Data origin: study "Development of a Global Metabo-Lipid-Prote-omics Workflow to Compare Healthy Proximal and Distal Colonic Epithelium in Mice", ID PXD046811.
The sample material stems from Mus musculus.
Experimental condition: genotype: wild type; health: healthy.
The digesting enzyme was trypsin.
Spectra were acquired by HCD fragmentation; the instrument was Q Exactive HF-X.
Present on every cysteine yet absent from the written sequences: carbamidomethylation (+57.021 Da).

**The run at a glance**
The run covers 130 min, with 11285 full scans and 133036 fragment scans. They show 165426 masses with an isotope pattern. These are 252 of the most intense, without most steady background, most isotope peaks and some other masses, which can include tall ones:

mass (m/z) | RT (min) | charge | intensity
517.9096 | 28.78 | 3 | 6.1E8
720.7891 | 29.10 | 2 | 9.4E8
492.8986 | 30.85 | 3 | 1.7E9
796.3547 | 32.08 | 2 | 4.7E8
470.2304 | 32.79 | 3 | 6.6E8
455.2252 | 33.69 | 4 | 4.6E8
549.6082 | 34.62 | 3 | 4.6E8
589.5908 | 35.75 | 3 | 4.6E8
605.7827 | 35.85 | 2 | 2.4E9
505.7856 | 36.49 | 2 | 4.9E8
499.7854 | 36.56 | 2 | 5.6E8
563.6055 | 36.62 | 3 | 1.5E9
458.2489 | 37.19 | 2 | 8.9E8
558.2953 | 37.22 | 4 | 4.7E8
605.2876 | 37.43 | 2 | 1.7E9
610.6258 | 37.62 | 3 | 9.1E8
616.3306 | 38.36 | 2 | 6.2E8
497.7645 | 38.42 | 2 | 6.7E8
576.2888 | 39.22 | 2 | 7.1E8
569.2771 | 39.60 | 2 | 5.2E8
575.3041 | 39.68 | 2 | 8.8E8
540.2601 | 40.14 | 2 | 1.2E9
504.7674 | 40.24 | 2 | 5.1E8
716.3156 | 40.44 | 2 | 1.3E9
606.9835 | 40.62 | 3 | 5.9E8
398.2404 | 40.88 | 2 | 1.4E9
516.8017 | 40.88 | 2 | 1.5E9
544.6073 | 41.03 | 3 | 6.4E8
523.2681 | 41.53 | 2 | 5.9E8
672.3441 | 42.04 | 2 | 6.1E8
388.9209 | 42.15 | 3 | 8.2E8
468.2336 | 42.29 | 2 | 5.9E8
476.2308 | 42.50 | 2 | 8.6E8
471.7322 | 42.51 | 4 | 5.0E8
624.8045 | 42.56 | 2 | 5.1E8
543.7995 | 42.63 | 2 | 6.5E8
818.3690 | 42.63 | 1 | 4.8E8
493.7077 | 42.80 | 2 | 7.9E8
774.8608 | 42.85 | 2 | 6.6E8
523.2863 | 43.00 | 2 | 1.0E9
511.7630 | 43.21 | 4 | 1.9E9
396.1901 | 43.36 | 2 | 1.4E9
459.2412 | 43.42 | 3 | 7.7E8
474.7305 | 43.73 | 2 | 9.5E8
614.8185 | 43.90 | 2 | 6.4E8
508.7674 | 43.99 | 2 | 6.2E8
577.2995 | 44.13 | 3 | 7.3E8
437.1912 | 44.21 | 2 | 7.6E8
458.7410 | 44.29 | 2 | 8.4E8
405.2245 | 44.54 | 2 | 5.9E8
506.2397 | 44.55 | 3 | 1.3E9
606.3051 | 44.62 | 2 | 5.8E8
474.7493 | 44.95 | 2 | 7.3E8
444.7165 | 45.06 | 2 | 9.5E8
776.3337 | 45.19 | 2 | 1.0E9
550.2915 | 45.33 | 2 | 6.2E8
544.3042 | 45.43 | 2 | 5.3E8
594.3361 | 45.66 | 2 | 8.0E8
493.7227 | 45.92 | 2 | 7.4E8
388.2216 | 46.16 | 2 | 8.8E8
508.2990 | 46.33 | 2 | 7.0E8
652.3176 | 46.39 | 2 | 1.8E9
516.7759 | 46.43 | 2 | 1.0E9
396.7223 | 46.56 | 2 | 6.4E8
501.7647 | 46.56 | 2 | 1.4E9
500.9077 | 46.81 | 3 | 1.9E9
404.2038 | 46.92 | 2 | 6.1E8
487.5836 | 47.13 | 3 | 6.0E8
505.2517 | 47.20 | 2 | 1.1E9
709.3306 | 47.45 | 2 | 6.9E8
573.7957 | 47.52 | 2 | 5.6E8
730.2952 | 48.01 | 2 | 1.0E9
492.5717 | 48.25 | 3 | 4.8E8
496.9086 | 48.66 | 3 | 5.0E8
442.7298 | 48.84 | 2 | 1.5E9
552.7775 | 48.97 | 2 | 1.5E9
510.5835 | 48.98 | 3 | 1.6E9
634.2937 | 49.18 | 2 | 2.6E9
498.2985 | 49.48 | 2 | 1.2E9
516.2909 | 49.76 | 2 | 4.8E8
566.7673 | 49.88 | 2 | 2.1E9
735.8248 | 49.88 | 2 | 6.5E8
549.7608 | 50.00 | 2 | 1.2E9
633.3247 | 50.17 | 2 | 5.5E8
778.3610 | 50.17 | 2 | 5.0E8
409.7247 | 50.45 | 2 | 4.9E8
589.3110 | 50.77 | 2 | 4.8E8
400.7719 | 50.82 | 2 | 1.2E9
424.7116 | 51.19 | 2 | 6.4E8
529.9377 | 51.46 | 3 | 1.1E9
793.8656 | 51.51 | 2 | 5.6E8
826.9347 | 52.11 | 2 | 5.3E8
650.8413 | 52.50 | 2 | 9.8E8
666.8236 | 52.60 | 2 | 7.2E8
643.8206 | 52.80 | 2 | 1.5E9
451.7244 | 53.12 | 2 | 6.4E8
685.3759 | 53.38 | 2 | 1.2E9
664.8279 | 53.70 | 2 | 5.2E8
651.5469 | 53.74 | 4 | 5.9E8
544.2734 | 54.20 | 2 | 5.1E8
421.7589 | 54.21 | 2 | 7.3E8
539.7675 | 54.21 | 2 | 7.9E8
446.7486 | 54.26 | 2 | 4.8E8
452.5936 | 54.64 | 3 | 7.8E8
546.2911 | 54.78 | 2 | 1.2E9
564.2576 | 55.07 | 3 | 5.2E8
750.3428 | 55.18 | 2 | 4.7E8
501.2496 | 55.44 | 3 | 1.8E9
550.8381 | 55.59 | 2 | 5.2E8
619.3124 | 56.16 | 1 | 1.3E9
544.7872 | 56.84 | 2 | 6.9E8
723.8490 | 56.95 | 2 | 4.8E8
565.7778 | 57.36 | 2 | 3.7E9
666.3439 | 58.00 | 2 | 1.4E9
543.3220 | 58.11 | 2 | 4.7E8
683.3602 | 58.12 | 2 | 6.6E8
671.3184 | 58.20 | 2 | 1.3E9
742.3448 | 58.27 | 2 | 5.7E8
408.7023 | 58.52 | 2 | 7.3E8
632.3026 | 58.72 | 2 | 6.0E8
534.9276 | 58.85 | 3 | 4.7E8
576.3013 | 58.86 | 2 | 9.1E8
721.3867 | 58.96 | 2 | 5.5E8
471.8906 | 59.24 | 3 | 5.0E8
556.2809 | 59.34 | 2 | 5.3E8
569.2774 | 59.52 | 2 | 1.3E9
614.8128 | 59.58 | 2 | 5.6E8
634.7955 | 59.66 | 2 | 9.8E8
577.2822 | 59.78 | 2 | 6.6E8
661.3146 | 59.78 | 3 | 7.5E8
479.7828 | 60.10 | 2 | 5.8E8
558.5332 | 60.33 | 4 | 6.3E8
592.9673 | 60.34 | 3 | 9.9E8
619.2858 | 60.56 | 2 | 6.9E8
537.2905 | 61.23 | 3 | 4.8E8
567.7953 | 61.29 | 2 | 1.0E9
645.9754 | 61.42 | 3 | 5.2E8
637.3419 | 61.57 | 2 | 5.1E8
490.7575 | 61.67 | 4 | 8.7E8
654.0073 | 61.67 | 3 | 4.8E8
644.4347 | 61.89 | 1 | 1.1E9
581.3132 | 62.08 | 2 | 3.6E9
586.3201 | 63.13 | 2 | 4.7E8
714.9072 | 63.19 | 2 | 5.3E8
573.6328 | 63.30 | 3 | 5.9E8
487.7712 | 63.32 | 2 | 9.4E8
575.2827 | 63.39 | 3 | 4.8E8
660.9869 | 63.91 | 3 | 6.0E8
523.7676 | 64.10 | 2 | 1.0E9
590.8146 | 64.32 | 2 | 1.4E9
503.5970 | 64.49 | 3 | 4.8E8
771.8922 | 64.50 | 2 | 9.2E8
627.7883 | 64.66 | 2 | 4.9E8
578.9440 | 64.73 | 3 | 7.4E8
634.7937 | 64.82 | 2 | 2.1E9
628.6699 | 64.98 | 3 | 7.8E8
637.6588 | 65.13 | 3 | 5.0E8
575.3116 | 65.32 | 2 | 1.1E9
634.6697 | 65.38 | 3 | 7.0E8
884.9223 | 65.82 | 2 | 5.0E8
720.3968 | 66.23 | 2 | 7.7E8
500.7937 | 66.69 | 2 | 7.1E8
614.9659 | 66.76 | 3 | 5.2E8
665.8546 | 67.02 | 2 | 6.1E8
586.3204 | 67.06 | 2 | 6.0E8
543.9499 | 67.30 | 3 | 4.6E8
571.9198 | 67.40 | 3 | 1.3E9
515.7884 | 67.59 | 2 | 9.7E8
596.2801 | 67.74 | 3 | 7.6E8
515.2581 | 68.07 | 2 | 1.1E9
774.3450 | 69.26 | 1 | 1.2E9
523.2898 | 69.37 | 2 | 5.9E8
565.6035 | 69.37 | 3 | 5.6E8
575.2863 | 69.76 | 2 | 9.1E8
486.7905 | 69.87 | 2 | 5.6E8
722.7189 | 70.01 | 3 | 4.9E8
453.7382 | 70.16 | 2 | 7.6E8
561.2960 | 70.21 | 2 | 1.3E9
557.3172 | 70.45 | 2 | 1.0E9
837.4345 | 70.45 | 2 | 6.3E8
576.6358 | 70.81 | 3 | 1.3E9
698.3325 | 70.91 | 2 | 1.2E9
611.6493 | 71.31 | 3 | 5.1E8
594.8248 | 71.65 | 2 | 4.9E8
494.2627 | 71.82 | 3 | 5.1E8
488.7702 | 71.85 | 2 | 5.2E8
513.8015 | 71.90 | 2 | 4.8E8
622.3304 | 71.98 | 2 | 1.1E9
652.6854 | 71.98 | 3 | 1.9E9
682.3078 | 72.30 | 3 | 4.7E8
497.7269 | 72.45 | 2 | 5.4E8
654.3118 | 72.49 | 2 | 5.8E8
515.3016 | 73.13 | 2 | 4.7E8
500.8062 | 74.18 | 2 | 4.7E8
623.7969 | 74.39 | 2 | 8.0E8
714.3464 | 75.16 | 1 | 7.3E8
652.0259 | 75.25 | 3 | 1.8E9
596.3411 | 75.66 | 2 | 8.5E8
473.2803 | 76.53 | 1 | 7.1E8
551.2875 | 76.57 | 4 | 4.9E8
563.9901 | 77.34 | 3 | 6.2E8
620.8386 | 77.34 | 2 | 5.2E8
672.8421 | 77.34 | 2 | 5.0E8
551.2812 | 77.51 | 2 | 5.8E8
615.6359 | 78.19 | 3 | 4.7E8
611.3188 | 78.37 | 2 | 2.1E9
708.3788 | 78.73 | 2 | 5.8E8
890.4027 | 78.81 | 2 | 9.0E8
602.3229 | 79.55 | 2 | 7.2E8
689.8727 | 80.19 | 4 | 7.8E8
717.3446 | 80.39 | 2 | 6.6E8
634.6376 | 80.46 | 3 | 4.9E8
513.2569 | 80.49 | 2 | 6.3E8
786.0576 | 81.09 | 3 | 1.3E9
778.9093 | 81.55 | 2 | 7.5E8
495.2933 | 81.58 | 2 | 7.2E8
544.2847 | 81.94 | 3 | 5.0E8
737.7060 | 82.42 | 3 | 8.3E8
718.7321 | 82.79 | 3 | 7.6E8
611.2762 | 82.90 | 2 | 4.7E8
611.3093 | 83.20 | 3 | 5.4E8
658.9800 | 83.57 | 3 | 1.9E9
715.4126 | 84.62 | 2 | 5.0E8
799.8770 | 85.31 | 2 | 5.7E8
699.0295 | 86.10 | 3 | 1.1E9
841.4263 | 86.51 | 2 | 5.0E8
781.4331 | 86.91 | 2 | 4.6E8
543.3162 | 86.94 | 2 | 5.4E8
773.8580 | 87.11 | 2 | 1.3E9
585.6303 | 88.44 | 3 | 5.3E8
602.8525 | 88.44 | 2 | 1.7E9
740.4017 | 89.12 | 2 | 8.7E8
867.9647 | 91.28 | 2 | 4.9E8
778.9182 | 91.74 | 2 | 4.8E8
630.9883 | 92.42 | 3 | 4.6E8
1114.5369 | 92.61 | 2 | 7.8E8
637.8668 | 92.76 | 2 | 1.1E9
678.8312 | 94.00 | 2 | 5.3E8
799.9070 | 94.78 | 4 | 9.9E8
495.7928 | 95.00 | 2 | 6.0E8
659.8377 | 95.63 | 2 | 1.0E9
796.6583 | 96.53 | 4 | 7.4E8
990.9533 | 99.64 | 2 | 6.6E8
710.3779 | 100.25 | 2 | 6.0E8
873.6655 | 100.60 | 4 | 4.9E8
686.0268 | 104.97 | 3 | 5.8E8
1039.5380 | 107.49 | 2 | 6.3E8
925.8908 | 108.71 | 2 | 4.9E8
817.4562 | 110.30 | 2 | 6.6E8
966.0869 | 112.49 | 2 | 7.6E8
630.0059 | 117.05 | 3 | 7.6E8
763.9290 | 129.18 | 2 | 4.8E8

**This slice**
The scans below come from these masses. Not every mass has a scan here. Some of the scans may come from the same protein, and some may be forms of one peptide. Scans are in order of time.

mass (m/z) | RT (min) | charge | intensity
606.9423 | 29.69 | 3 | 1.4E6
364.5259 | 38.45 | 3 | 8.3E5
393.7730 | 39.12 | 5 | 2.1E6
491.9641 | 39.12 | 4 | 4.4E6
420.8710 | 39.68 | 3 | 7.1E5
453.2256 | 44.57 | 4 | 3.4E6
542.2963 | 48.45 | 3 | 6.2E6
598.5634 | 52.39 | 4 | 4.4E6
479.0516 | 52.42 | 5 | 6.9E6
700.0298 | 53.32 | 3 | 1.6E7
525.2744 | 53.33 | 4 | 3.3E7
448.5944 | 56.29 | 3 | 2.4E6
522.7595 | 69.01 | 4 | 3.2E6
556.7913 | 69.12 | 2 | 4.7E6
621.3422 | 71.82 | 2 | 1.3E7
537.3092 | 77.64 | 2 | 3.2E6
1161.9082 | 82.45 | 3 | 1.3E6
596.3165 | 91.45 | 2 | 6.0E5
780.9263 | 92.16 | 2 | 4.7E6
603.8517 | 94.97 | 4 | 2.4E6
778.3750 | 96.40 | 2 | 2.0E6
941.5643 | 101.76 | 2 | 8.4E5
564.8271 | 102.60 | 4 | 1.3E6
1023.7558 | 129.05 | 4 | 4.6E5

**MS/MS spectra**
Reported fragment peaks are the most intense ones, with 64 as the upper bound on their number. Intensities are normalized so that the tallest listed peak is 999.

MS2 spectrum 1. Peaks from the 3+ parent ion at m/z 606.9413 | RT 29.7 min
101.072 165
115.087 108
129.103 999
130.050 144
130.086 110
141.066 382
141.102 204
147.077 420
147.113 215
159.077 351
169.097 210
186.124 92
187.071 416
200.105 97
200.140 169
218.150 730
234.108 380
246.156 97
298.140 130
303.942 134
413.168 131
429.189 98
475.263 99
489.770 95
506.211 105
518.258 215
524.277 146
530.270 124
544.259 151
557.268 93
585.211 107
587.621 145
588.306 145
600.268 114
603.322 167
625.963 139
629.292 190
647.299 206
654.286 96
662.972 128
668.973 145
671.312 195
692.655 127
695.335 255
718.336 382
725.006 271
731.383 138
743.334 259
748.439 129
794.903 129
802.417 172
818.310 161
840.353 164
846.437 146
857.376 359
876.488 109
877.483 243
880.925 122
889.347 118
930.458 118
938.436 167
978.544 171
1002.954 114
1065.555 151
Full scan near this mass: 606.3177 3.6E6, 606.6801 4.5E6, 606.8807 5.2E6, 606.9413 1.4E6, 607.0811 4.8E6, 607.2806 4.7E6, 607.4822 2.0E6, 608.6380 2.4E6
Top candidate: ERGEDCAAQAQQATQR [high, 90%]
Source protein: Leucine zipper putative tumor suppressor 2 (Lzts2, Q91YU6)
Fragment assignments: imm Q (101.07); y4 (475.26); y5 (603.32); y6 (731.38); y7 (802.42); b7 (818.31); b8 (889.35)

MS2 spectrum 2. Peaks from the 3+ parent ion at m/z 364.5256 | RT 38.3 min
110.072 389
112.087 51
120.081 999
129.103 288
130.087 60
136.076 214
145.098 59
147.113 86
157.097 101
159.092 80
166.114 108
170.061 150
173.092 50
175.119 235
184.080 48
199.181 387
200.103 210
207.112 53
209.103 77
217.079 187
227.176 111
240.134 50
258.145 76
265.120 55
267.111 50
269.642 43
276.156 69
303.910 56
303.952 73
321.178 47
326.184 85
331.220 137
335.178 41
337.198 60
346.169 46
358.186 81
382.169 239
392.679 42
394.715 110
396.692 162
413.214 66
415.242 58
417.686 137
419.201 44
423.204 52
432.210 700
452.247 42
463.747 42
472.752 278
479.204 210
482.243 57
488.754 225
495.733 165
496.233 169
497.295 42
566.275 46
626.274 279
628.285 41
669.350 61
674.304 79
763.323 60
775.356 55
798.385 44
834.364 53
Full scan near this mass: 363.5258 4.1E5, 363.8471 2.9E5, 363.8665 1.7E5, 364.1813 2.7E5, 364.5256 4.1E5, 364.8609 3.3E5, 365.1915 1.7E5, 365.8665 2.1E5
Top candidate: FDRFLHEK [very high, 99%]
Source protein: Receptor expression-enhancing protein (Reep5, G3X8R0)
Fragment assignments: imm H (110.07); imm R-NH3 (112.09); imm F (120.08); y1-H2O (129.10); y1-NH3 (130.09); y1 (147.11); y3(2+) (207.11); y2-H2O (258.15); y2 (276.16); y3 (413.21); y6(2+) (415.24); b3 (419.20); y7-H2O(2+) (463.75); y7(2+) (472.75); b4 (566.28)

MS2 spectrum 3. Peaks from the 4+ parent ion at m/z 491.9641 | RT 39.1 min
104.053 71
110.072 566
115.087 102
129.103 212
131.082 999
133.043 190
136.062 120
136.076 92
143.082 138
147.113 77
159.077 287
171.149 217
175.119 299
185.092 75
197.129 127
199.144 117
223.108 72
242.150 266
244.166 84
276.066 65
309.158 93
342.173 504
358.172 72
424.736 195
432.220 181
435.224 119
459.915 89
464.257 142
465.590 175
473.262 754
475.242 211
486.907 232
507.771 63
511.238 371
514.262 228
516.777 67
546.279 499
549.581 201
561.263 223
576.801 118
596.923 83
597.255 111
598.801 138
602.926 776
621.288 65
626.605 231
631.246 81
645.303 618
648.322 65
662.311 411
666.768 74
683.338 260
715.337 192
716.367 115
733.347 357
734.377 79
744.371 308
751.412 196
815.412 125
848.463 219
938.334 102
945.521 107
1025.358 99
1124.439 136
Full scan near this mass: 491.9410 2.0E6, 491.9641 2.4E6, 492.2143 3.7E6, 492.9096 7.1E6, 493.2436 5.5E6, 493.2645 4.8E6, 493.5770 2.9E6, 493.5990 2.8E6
Top candidate: SACDFREDDSVHAYHR [very high, 99%]
Source protein: Endonuclease G, mitochondrial (Endog, O08600)
Fragment assignments: imm H (110.07); a2 (131.08); imm C(cam) (133.04); imm Y (136.08); b2 (159.08); y1 (175.12); y5(2+) (342.17); y7(2+) (435.22); y3 (475.24); y12(3+) (511.24); y4 (546.28); y13(3+) (549.58); y14(3+) (602.93); y15(3+) (626.61); y5 (683.34)

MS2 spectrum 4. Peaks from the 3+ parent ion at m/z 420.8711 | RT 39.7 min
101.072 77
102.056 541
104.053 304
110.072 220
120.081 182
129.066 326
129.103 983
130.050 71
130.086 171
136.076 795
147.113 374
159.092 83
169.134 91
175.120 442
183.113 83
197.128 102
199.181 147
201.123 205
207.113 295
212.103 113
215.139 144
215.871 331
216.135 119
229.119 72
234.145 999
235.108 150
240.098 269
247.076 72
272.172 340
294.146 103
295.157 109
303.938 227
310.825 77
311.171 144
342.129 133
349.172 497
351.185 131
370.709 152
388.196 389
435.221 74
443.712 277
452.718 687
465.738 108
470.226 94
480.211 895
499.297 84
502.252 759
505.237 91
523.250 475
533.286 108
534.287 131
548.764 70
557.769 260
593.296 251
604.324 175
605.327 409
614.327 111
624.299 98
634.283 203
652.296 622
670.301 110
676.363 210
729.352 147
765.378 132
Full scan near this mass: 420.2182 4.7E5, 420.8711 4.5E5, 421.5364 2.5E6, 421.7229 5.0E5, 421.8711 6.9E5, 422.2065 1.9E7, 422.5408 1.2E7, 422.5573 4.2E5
Top candidate: EQVEWERER [very high, 99%]
Source protein: Protein enabled homolog (Enah, Q03173)
Fragment assignments: imm Q (101.07); a1 (102.06); imm W (159.09); y1 (175.12); b2-H2O (240.10); y4(2+) (295.16); y5(2+) (388.20); y6-H2O(2+) (443.71); y6(2+) (452.72); b7-H2O(2+) (470.23); y7(2+) (502.25); y8-NH3(2+) (557.77)

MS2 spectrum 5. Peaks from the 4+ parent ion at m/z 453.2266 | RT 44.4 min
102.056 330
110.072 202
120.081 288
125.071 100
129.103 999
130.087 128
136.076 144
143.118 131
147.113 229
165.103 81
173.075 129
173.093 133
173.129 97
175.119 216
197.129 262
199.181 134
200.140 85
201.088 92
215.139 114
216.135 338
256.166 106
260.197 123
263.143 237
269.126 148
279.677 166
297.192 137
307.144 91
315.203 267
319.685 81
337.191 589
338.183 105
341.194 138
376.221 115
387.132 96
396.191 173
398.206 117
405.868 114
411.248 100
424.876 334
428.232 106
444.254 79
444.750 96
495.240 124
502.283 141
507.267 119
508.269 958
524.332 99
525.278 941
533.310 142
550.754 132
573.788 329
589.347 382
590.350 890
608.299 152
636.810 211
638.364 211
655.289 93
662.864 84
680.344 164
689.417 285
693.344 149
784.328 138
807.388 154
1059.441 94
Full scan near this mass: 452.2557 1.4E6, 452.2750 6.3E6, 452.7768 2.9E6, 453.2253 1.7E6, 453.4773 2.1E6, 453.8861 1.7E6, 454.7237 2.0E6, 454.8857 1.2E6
Top candidate: ESAKPCEAEGILPSHGK [high, 90%]
Source protein: NADH:ubiquinone oxidoreductase core subunit V3 (Ndufv3, Q3U422)
Fragment assignments: a1 (102.06); imm H (110.07); y1-H2O (129.10); y1-NH3 (130.09); y1 (147.11); y5(2+) (263.14); internal-AKP (297.19); y6(2+) (319.69); y3 (341.19); internal-PCE (387.13); b4-H2O (398.21); y5-H2O (507.27); y5 (525.28); y6 (638.36); b6-H2O (655.29); b7-H2O (784.33); b10 (1059.44)

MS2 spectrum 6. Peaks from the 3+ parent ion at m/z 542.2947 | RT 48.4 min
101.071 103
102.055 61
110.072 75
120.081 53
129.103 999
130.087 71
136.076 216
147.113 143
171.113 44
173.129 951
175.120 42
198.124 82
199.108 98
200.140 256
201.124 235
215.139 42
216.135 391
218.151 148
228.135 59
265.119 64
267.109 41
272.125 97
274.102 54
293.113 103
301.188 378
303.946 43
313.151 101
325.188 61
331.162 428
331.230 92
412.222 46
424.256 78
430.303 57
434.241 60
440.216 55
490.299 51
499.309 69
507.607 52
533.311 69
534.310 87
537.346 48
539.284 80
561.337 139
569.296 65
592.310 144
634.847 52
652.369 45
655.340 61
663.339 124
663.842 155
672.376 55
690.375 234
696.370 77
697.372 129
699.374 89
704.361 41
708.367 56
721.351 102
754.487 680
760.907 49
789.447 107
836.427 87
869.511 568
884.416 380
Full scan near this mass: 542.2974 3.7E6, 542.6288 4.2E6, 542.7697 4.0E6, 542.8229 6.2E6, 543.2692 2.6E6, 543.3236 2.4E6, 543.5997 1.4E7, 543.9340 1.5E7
Top candidate: NIEHTLQVEASQKK [very high, 99%]
Source protein: Serine hydrolase-like protein (Serhl, Q9EPB5)
Fragment assignments: imm Q (101.07); imm E (102.06); imm H (110.07); y1-H2O (129.10); y1-NH3 (130.09); y1 (147.11); a2 (200.14); b2 (228.14); y4 (490.30); y5 (561.34); y11(2+) (634.85); y6 (690.38); y12(2+) (699.37); b6 (708.37); y7 (789.45); b7 (836.43)
Probably co-isolated: SIYEYQPGK, 2+, precursor 542.77. Ions: b2 (201.12); y3 (301.19); y5 (592.31); y6 (721.35); y7 (884.42)

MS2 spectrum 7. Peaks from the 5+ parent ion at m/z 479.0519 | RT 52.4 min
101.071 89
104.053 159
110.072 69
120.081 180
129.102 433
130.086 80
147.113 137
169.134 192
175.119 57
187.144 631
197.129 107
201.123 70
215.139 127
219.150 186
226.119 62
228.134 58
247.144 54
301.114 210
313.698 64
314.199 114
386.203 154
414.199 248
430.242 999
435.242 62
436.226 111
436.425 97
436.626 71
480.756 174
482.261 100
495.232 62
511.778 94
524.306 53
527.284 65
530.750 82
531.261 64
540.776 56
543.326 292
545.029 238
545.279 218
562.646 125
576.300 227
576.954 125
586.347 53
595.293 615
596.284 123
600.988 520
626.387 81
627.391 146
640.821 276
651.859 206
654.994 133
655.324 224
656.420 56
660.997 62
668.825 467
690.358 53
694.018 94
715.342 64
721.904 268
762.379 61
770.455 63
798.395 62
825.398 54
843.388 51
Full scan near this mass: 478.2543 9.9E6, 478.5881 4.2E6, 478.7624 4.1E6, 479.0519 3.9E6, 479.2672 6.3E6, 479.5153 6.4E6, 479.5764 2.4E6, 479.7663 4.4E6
Top candidate: TLPVQEKDTVEESARPHLEGR [high, 90%]
Source protein: NADH:ubiquinone oxidoreductase core subunit V3 (Ndufv3, Q3U422)
Fragment assignments: imm Q (101.07); imm H (110.07); y1 (175.12); a2 (187.14); b2-H2O (197.13); b2 (215.14); y19(5+) (436.23); y19(5+) iso1 (436.43); y19(5+) iso2 (436.63); y9(2+) (511.78); y10(2+) (576.30); y11(2+) (640.82); y17(3+) (661.00); y12(2+) (690.36); y18(3+) (694.02); y14(2+) (798.40)

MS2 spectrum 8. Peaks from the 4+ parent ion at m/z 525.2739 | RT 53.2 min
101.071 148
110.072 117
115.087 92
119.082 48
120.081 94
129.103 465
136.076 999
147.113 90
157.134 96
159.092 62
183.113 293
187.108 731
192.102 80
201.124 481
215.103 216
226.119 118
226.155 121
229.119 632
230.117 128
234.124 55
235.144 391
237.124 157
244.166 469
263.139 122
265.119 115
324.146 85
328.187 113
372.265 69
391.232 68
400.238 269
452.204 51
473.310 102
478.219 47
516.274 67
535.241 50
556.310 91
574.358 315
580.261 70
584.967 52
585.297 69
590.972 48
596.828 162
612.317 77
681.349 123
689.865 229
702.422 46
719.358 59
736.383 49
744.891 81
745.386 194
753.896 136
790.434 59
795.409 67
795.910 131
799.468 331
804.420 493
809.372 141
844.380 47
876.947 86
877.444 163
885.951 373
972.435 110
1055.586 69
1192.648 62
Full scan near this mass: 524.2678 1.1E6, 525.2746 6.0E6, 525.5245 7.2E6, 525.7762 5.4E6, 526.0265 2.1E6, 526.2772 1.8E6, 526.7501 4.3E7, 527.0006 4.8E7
Top candidate: LDVYTQWHQQPQTTKPK [very high, 99%]
Source protein: Palladin (Palld, Q9ET54)
Fragment assignments: imm Q (101.07); imm H (110.07); y1-H2O (129.10); imm Y (136.08); y1 (147.11); imm W (159.09); internal-DV-CO (187.11); a2 (201.12); internal-DV (215.10); internal-QP (226.12); y2-H2O (226.16); b2 (229.12); internal-VY-CO (235.14); internal-YT-CO (237.12); y2 (244.17); internal-VY (263.14); internal-YT (265.12); internal-WH (324.15); b3 (328.19); y3 (372.27); y7-H2O(2+) (391.23); y7(2+) (400.24); internal-QWH (452.20); y4 (473.31); internal-PQTTK (556.31); y5 (574.36); internal-QWHQ (580.26); y14(3+) (590.97); y10(2+) (596.83); y11-NH3(2+) (681.35); y11(2+) (689.87); y6 (702.42); y12-H2O(2+) (744.89); y12-NH3(2+) (745.39); y12(2+) (753.90); y13-H2O(2+) (795.41); y13-NH3(2+) (795.91); y7 (799.47); y13(2+) (804.42); y14-H2O(2+) (876.95); y14-NH3(2+) (877.44); y14(2+) (885.95); y9 (1055.59); y10 (1192.65)

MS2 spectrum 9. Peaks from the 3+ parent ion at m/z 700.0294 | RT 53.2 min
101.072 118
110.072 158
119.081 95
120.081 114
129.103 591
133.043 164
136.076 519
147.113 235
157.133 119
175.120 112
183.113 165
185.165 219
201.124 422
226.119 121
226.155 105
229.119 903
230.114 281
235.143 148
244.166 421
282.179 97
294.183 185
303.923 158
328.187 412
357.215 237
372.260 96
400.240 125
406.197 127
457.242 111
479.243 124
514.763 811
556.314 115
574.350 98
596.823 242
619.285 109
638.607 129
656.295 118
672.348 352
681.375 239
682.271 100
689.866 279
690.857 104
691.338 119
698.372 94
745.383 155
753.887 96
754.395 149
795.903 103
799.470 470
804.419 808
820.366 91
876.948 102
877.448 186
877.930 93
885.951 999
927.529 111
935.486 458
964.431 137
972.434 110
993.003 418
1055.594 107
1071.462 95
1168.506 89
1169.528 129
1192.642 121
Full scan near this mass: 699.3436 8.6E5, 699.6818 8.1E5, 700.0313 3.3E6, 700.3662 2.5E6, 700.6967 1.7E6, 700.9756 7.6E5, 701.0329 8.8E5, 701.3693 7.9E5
The same neutral mass as scan 8, in a different charge state and at about the same time. Shared peaks include that scan's y7(2+), y9, y10, y10(2+), y11(2+), y12(2+), y13(2+) and y14(2+).
Top candidate: LDVYTQWHQQPQTTKPK [very high, 99%]
Source protein: Palladin (Palld, Q9ET54)
Fragment assignments: imm Q (101.07); imm H (110.07); y1-H2O (129.10); imm Y (136.08); y1 (147.11); a2 (201.12); internal-QP (226.12); y2-H2O (226.16); b2 (229.12); internal-TQ (230.11); y2 (244.17); b3 (328.19); y3 (372.26); y7(2+) (400.24); internal-PQTTK (556.31); y5 (574.35); y10(2+) (596.82); y11(2+) (689.87); y12-NH3(2+) (745.38); y12(2+) (753.89); y12(2+) iso1 (754.40); y13-NH3(2+) (795.90); y7 (799.47); y13(2+) (804.42); y14-H2O(2+) (876.95); y14-NH3(2+) (877.45); y14(2+) (885.95); y8 (927.53); y15(2+) (935.49); y16(2+) (993.00); y9 (1055.59); y10 (1192.64)

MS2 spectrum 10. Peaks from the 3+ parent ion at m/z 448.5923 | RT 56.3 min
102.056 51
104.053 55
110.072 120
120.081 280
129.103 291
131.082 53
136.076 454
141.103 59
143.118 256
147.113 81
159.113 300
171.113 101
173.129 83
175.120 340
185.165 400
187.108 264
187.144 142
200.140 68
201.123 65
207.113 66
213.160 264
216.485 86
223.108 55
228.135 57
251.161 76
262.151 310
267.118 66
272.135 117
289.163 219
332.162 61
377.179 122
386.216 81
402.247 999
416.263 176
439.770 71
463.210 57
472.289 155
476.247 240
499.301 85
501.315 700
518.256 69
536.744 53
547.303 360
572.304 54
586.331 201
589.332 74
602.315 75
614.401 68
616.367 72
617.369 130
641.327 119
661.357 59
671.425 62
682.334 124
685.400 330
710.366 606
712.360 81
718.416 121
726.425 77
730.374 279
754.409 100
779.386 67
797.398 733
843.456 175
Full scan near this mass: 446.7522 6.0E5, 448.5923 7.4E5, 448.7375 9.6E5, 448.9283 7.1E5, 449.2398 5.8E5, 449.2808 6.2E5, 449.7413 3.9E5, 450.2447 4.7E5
Top candidate: GTTKVDAGLVLNR [very high, 99%]
Source protein: Serine hydrolase-like protein (Serhl, Q9EPB5)
Fragment assignments: a2 (131.08); y1 (175.12); y4(2+) (251.16); y2-NH3 (272.14); y2 (289.16); y3 (402.25); y4 (501.32); b6 (602.32); y5 (614.40); y6 (671.43); b8-H2O (712.36); b8 (730.37); b9 (843.46)
Probably co-isolated: VSYMQLR, 2+, precursor 448.74. Ions: b2 (187.11); y3 (416.26); y4 (547.30); y5 (710.37); y6 (797.40)

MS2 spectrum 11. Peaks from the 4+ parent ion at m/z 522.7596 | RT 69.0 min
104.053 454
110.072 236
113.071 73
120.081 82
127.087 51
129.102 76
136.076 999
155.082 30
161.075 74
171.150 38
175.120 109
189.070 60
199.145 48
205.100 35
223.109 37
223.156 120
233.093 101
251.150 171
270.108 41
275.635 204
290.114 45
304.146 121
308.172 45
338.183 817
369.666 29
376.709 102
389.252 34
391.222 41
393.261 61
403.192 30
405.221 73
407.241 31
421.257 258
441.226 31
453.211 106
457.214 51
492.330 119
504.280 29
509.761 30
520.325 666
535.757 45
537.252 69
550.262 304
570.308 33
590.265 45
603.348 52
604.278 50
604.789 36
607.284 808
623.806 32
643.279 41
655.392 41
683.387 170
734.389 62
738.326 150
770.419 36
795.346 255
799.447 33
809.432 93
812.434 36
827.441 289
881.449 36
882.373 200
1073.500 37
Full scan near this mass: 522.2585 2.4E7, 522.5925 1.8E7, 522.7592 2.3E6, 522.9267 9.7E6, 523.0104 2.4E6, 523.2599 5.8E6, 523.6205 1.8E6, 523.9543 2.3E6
Top candidate: RANDADKAPMHFMVDTLR [very high, 99%]
Source protein: Serine hydrolase-like protein (Serhl, Q9EPB5)
Fragment assignments: imm M (104.05); imm H (110.07); imm F (120.08); y1 (175.12); y3 (389.25); b11(3+) (403.19); y7(2+) (441.23); b4 (457.21); y4 (504.28); y8(2+) (509.76); b10(2+) (535.76); y5 (603.35); b11(2+) (604.28); y10(2+) (623.81); b6 (643.28); y6 (734.39); y7 (881.45)
Probably co-isolated: HIGLVYSGMGPDYR, 3+, precursor 522.26. Ions: b2 (251.15); b3 (308.17); y2 (338.18); b4 (421.26); y3 (453.21); b5 (520.33); y4 (550.26); y5 (607.28); b6 (683.39); y6 (738.33); b7 (770.42); y7 (795.35); b8 (827.44); y8 (882.37)

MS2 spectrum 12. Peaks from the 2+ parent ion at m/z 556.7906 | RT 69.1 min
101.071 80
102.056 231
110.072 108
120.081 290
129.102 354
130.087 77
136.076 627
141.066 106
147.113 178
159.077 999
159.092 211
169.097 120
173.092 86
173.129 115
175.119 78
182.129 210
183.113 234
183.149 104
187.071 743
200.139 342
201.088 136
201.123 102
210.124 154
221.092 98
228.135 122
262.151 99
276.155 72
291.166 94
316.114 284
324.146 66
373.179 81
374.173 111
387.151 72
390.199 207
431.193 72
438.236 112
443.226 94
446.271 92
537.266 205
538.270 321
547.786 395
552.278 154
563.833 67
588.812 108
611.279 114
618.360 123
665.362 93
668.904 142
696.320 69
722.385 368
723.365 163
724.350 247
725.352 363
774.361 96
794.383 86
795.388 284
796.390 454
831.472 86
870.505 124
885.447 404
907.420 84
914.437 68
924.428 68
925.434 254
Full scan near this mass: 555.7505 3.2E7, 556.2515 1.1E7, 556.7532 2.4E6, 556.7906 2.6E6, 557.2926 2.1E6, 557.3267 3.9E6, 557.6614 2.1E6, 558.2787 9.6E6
Top candidate: QVYGLNFGSK [very high, 99%]
Source protein: Protein enabled homolog (Enah, Q03173)
Fragment assignments: a1 (101.07); imm F (120.08); y1-H2O (129.10); y1-NH3 (130.09); imm Y (136.08); y1 (147.11); a2 (200.14); b2-H2O (210.12); b2 (228.14); y3 (291.17); b3-NH3 (374.17); b4-NH3 (431.19); y4 (438.24); y8(2+) (443.23); prec-H2O(2+) (547.79); y5 (552.28); y6 (665.36); y7 (722.39); y8 (885.45)

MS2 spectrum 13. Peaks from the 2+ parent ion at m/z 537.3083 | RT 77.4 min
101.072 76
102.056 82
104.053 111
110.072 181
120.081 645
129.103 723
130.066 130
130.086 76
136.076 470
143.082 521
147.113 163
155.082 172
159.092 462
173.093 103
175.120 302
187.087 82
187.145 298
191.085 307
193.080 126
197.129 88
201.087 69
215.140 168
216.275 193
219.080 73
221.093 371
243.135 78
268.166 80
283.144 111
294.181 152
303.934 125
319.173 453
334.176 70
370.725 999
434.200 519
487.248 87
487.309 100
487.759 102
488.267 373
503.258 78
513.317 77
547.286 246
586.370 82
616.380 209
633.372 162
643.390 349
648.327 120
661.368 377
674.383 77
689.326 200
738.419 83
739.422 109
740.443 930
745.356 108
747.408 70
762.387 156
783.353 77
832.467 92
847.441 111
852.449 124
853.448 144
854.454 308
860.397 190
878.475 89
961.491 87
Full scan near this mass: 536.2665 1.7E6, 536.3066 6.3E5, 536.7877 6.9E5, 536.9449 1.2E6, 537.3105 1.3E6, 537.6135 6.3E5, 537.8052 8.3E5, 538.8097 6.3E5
Top candidate: YGLPGVAQLR [very high, 99%]
Source protein: Endonuclease G, mitochondrial (Endog, O08600)
Fragment assignments: imm Q (101.07); imm Y (136.08); y1 (175.12); b2 (221.09); internal-GLP (268.17); b3 (334.18); y7(2+) (370.73); y5 (586.37); y6 (643.39); y7 (740.44)

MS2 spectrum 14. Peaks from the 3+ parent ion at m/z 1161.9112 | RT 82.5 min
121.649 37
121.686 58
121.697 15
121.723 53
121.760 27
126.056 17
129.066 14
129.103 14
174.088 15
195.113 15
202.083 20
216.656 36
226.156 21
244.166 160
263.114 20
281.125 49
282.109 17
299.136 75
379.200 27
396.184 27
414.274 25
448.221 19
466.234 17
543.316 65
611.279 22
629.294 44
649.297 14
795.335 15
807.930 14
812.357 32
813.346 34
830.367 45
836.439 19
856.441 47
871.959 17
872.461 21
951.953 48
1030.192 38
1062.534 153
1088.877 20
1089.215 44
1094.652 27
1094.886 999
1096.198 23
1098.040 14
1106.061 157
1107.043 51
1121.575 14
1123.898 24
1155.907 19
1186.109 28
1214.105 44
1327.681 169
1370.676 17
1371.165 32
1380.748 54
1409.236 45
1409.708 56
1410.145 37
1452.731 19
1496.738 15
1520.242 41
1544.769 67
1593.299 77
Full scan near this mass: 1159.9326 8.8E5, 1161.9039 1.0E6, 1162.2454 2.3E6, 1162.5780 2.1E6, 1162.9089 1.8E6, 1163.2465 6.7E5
Top candidate: NSPPPSSYPSVENTGGAVAGPHPGGSLLPTDEGLPK [high, 90%]
Source protein: NADH:ubiquinone oxidoreductase core subunit V3 (Ndufv3, Q3U422)
Fragment assignments: y1-H2O (129.10); a2 (174.09); b2 (202.08); y2-H2O (226.16); y2 (244.17); b3-H2O (281.13); b3-NH3 (282.11); b3 (299.14); internal-SPPP (379.20); b4 (396.18); y4 (414.27); internal-PPPSS (466.23); y5 (543.32); internal-PPPSSY (629.29); b7-H2O (649.30); y16(2+) (807.93); b8-H2O (812.36); b8-NH3 (813.35); b8 (830.37); y17(2+) (836.44); y8 (856.44); y18(2+) (871.96); y18(2+) iso1 (872.46); y33(3+) (1062.53); y34(3+) (1094.89); y24(2+) (1121.58); y35(3+) (1123.90); prec-H2O(3+) (1155.91); y25(2+) (1186.11); y28(2+) (1327.68); y14 (1380.75); y30(2+) (1452.73); y32(2+) (1544.77); y33(2+) (1593.30)

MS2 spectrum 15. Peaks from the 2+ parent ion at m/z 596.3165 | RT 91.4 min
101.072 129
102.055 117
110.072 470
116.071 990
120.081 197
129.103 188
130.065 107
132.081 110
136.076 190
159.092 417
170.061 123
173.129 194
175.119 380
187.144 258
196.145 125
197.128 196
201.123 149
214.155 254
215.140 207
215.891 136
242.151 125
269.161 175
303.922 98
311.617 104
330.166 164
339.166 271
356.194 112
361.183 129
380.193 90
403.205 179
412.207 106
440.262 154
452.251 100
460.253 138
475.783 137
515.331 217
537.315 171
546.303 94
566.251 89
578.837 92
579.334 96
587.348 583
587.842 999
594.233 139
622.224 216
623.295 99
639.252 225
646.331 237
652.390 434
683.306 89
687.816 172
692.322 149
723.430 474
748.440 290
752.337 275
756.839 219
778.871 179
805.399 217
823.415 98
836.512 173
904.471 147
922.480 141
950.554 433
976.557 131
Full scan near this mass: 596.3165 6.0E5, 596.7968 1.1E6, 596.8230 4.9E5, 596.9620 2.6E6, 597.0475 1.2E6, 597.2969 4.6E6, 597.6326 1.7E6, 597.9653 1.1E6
Top candidate: TVSEWLESIK [very low, 25%]; alternatively something else [moderate, 75%]
Source protein: Ephrin type-A receptor 2 (Epha2, Q03145), if the peptide is right
Fragment assignments: imm E (102.06); y1-H2O (129.10); imm W (159.09); a2 (173.13); b2 (201.12); y7 (904.47)
Probably co-isolated: EIHQFNRDVEDEILWVGER, 4+, precursor 596.80. Ions: y1 (175.12); y3 (361.18); b3 (380.19); y4 (460.25); y5 (646.33)

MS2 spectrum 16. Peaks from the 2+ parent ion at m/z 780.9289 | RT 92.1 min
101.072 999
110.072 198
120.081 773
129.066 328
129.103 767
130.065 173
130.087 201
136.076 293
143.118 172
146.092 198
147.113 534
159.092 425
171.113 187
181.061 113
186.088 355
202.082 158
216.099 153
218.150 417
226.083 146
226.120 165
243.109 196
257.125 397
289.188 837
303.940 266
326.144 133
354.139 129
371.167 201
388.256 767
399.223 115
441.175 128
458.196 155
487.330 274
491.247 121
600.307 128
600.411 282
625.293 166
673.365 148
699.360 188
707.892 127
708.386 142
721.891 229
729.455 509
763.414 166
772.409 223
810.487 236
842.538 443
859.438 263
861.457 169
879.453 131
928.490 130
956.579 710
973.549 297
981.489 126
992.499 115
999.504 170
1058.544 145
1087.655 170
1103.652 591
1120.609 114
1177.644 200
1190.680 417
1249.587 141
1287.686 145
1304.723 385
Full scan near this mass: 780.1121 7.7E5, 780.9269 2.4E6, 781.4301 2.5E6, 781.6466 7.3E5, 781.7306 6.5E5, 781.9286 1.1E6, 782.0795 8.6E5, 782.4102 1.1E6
Top candidate: AGQNSFNLELVVAAK [high, 90%]
Source protein: Palladin (Palld, Q9ET54)
Fragment assignments: a2 (101.07); imm F (120.08); b2 (129.07); y1-H2O (129.10); y1-NH3 (130.09); internal-VA-CO (143.12); y1 (147.11); internal-VA (171.11); internal-GQ (186.09); internal-NS (202.08); y2 (218.15); internal-QN (243.11); b3 (257.13); y3 (289.19); b4-NH3 (354.14); b4 (371.17); y4 (388.26); b5-NH3 (441.18); b5 (458.20); y5 (487.33); y6 (600.41); y13-H2O(2+) (707.89); y13-NH3(2+) (708.39); y7 (729.46); prec-NH3(2+) (772.41); y8 (842.54); y9 (956.58); y10 (1103.65); y11 (1190.68); y12-NH3 (1287.69); y12 (1304.72)

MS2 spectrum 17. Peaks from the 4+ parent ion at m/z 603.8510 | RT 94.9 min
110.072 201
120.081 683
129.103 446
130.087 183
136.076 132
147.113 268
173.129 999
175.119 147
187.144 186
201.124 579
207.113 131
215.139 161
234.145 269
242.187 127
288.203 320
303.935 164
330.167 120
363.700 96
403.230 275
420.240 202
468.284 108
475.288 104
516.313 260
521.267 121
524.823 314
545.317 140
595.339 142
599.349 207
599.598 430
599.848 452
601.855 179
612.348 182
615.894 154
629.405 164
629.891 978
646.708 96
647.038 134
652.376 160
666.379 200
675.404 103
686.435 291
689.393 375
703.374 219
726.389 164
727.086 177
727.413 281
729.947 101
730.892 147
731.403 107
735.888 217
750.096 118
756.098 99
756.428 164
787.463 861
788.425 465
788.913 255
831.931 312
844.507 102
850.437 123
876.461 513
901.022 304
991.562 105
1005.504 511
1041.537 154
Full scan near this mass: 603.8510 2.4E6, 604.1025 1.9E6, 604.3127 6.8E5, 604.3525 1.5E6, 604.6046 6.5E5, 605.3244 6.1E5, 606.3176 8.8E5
Top candidate: RQGGLGPIRIPLLSDLNHQISK [very high, 99%]
Source protein: Peroxiredoxin-4 (Prdx4, O08807)
Fragment assignments: imm H (110.07); y1-H2O (129.10); y1-NH3 (130.09); y1 (147.11); internal-LS-CO (173.13); internal-LS (201.12); y2 (234.15); y6(2+) (363.70); y7(2+) (420.24); b9(2+) (468.28); y4 (475.29); b10-NH3(2+) (516.31); y9(2+) (521.27); b10(2+) (524.82); y14(3+) (545.32); prec-H2O(4+) (599.35); prec-NH3(4+) (599.60); prec-NH3(4+) iso1 (599.85); y5 (612.35); b12(2+) (629.89); b18(3+) (646.71); b18(3+) iso1 (647.04); b13(2+) (686.44); b19(3+) (689.39); y6 (726.39); b20(3+) (727.09); b14(2+) (729.95); b21(3+) (756.10); b21(3+) iso1 (756.43); b15(2+) (787.46); b17(2+) (901.02); y9 (1041.54)

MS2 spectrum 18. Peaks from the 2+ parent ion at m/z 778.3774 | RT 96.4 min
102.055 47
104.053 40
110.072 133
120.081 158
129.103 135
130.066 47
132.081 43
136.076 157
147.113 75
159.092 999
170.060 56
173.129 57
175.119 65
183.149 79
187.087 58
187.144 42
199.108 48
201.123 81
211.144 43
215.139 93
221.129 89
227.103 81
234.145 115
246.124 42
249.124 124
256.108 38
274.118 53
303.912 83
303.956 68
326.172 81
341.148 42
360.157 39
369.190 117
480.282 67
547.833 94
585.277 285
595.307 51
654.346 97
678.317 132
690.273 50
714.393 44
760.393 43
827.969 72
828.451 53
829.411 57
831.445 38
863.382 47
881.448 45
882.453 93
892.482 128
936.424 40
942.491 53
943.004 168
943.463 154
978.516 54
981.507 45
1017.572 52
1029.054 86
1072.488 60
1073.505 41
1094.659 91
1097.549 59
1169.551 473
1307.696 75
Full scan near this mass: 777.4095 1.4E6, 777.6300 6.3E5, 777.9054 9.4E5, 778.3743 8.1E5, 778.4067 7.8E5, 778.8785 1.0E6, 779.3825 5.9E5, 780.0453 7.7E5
Top candidate: ISWPENSFDFVSK [very high, 99%]
Source protein: Serine hydrolase-like protein (Serhl, Q9EPB5)
Fragment assignments: imm E (102.06); imm F (120.08); y1-H2O (129.10); y1 (147.11); imm W (159.09); a2 (173.13); internal-PE-CO (199.11); b2 (201.12); internal-PE (227.10); y2 (234.15); internal-SW-CO (246.12); internal-SW-H2O (256.11); internal-SW (274.12); internal-PEN (341.15); b3-H2O (369.19); y4 (480.28); y10(2+) (585.28); y5 (595.31); y11(2+) (678.32); internal-PENSFD (690.27); y7 (829.41); y8 (943.46); y9 (1072.49); y10 (1169.55)

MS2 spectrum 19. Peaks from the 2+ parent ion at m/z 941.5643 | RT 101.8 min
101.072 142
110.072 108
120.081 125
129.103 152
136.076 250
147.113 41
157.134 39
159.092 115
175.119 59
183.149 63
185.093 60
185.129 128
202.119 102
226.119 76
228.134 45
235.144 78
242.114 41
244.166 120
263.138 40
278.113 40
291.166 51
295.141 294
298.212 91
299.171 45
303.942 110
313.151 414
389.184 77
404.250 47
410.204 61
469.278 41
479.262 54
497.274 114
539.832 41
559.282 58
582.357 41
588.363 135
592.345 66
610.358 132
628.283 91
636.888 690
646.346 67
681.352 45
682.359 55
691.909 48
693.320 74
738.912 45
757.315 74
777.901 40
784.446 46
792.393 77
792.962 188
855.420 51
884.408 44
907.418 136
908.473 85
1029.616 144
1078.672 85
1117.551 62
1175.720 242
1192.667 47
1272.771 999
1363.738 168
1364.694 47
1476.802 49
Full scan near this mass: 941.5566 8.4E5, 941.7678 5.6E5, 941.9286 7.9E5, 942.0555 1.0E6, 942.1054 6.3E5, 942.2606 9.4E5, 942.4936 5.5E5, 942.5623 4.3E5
Top candidate: ALLPSQPPPVAVNALGLPK [high, 90%]
Source protein: Palladin (Palld, Q9ET54)
Fragment assignments: imm Q (101.07); y1-H2O (129.10); y1 (147.11); a2 (157.13); internal-PS (185.09); b2 (185.13); internal-QP (226.12); y2 (244.17); internal-PSQ-H2O (295.14); b3 (298.21); internal-NAL (299.17); internal-PSQ (313.15); internal-PSQP (410.20); y11(2+) (539.83); y12(2+) (588.36); b6-H2O (592.35); b6 (610.36); y13(2+) (636.89); y16-NH3(2+) (784.45); y16(2+) (792.96); y11 (1078.67); y12 (1175.72); y13 (1272.77)

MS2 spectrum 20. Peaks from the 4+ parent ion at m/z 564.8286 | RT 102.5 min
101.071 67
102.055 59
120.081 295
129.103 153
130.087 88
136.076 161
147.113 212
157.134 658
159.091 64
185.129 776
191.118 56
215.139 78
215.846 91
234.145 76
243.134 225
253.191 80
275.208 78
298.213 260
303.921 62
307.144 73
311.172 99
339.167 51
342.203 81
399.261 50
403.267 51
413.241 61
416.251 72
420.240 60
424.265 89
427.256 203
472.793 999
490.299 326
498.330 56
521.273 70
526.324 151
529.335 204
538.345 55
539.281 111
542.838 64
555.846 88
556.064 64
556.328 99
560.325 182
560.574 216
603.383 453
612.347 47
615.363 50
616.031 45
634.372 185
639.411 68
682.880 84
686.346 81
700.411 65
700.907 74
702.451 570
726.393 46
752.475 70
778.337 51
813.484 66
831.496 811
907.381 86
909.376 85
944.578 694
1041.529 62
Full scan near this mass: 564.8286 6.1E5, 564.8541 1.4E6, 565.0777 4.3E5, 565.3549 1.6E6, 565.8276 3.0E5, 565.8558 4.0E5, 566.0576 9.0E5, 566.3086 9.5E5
Compared with scan 17, this peptide measures about 156.09 Da lighter. Shared peaks include scan 17's y1, y2, y5, y6, y7(2+), y9 and y9(2+).
Top candidate: QGGLGPIRIPLLSDLNHQISK [high, 90%]
Source protein: Peroxiredoxin-4 (Prdx4, O08807)
Fragment assignments: a1 (101.07); y1-H2O (129.10); y1-NH3 (130.09); y1 (147.11); y2 (234.15); b4-NH3 (339.17); y7(2+) (420.24); y9(2+) (521.27); b11-H2O(2+) (542.84); prec-H2O(4+) (560.33); prec-NH3(4+) (560.57); y5 (612.35); y16(3+) (615.36); y17(3+) (634.37); y12(2+) (682.88); b14-H2O(2+) (700.41); b14-NH3(2+) (700.91); y6 (726.39); y9 (1041.53)

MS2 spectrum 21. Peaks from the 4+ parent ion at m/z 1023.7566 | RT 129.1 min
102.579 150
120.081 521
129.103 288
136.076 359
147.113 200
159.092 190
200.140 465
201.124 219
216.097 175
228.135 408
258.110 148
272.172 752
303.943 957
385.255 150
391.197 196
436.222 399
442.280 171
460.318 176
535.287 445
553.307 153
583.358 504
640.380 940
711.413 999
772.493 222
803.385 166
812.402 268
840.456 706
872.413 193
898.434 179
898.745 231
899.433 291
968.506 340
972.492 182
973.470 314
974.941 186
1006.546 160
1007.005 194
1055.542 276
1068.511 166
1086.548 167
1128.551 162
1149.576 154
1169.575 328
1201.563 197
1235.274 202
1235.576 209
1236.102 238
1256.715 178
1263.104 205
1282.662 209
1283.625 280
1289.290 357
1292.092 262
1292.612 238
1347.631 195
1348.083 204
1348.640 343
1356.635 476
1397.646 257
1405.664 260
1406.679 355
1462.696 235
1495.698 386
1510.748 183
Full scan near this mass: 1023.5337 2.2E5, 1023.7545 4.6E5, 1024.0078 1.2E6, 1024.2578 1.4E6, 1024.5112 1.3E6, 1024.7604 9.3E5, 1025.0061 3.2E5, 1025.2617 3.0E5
Top candidate: QVYGLNFGSKEDANVFASAMMHALEVLNSQEAGPTLPR [high, 90%]
Source protein: a variant or close relative of Protein enabled homolog (Enah, Q03173)
Fragment assignments: imm F (120.08); imm Y (136.08); a2 (200.14); internal-SQ (216.10); b2 (228.14); internal-QE (258.11); y2 (272.17); y3 (385.26); b3 (391.20); y5 (583.36); y6 (640.38); y7 (711.41); b15-NH3(2+) (803.39); y8 (840.46); y9 (968.51); y10 (1055.54); y11 (1169.58); y12 (1282.66); b25-NH3(2+) (1347.63); b26(2+) (1405.66)

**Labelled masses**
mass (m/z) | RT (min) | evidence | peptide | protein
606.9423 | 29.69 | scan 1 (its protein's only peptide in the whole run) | ERGEDCAAQAQQATQR | Lzts2 (rests on one peptide)
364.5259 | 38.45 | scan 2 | FDRFLHEK | Reep5
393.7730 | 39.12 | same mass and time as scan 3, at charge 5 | SACDFREDDSVHAYHR | Endog
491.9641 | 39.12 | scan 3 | SACDFREDDSVHAYHR | Endog
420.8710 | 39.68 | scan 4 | EQVEWERER | Enah
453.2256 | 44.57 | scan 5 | ESAKPCEAEGILPSHGK | Ndufv3
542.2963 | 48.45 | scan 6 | NIEHTLQVEASQKK | Serhl
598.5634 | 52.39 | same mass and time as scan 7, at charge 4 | TLPVQEKDTVEESARPHLEGR | Ndufv3
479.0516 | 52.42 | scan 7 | TLPVQEKDTVEESARPHLEGR | Ndufv3
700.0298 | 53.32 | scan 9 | LDVYTQWHQQPQTTKPK | Palld
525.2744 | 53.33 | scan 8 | LDVYTQWHQQPQTTKPK | Palld
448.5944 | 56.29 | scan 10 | GTTKVDAGLVLNR | Serhl
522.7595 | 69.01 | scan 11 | RANDADKAPMHFMVDTLR | Serhl
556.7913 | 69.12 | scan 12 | QVYGLNFGSK | Enah
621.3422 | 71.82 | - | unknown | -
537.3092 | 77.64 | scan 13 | YGLPGVAQLR | Endog
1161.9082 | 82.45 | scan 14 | NSPPPSSYPSVENTGGAVAGPHPGGSLLPTDEGLPK | Ndufv3
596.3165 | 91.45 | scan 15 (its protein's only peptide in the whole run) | TVSEWLESIK (only a guess) | Epha2, if the peptide is right (rests on one peptide)
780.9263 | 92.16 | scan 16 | AGQNSFNLELVVAAK | Palld
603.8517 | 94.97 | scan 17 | RQGGLGPIRIPLLSDLNHQISK | Prdx4
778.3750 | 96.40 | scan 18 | ISWPENSFDFVSK | Serhl
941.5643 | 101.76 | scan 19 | ALLPSQPPPVAVNALGLPK | Palld
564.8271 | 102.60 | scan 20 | QGGLGPIRIPLLSDLNHQISK | Prdx4
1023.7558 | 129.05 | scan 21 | QVYGLNFGSKEDANVFASAMMHALEVLNSQEAGPTLPR | a variant or close relative of Enah

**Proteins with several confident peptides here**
- Scans 3 and 13: 2 peptides of Endonuclease G, mitochondrial (Endog, O08600). These scans cover residues 64-73 and 108-123 of its 294 residues.
- Scans 4, 12 and 21: 3 peptides of Protein enabled homolog (Enah, Q03173) or of its close relatives.
- Scans 5, 7 and 14: 3 peptides of NADH:ubiquinone oxidoreductase core subunit V3 (Ndufv3, Q3U422). These scans cover residues 79-114, 278-294 and 378-398 of its 468 residues.
- Scans 6, 10, 11 and 18: 4 peptides of Serine hydrolase-like protein (Serhl, Q9EPB5). These scans cover residues 147-160, 193-205, 209-221 and 249-266 of its 311 residues.
- Scans 8, 9, 16 and 19: 3 peptides of Palladin (Palld, Q9ET54). These scans cover residues 864-882, 1239-1253 and 1348-1364 of its 1408 residues.
- Scans 17 and 20: 2 peptides of Peroxiredoxin-4 (Prdx4, O08807). These scans cover residues 168-189 of its 274 residues.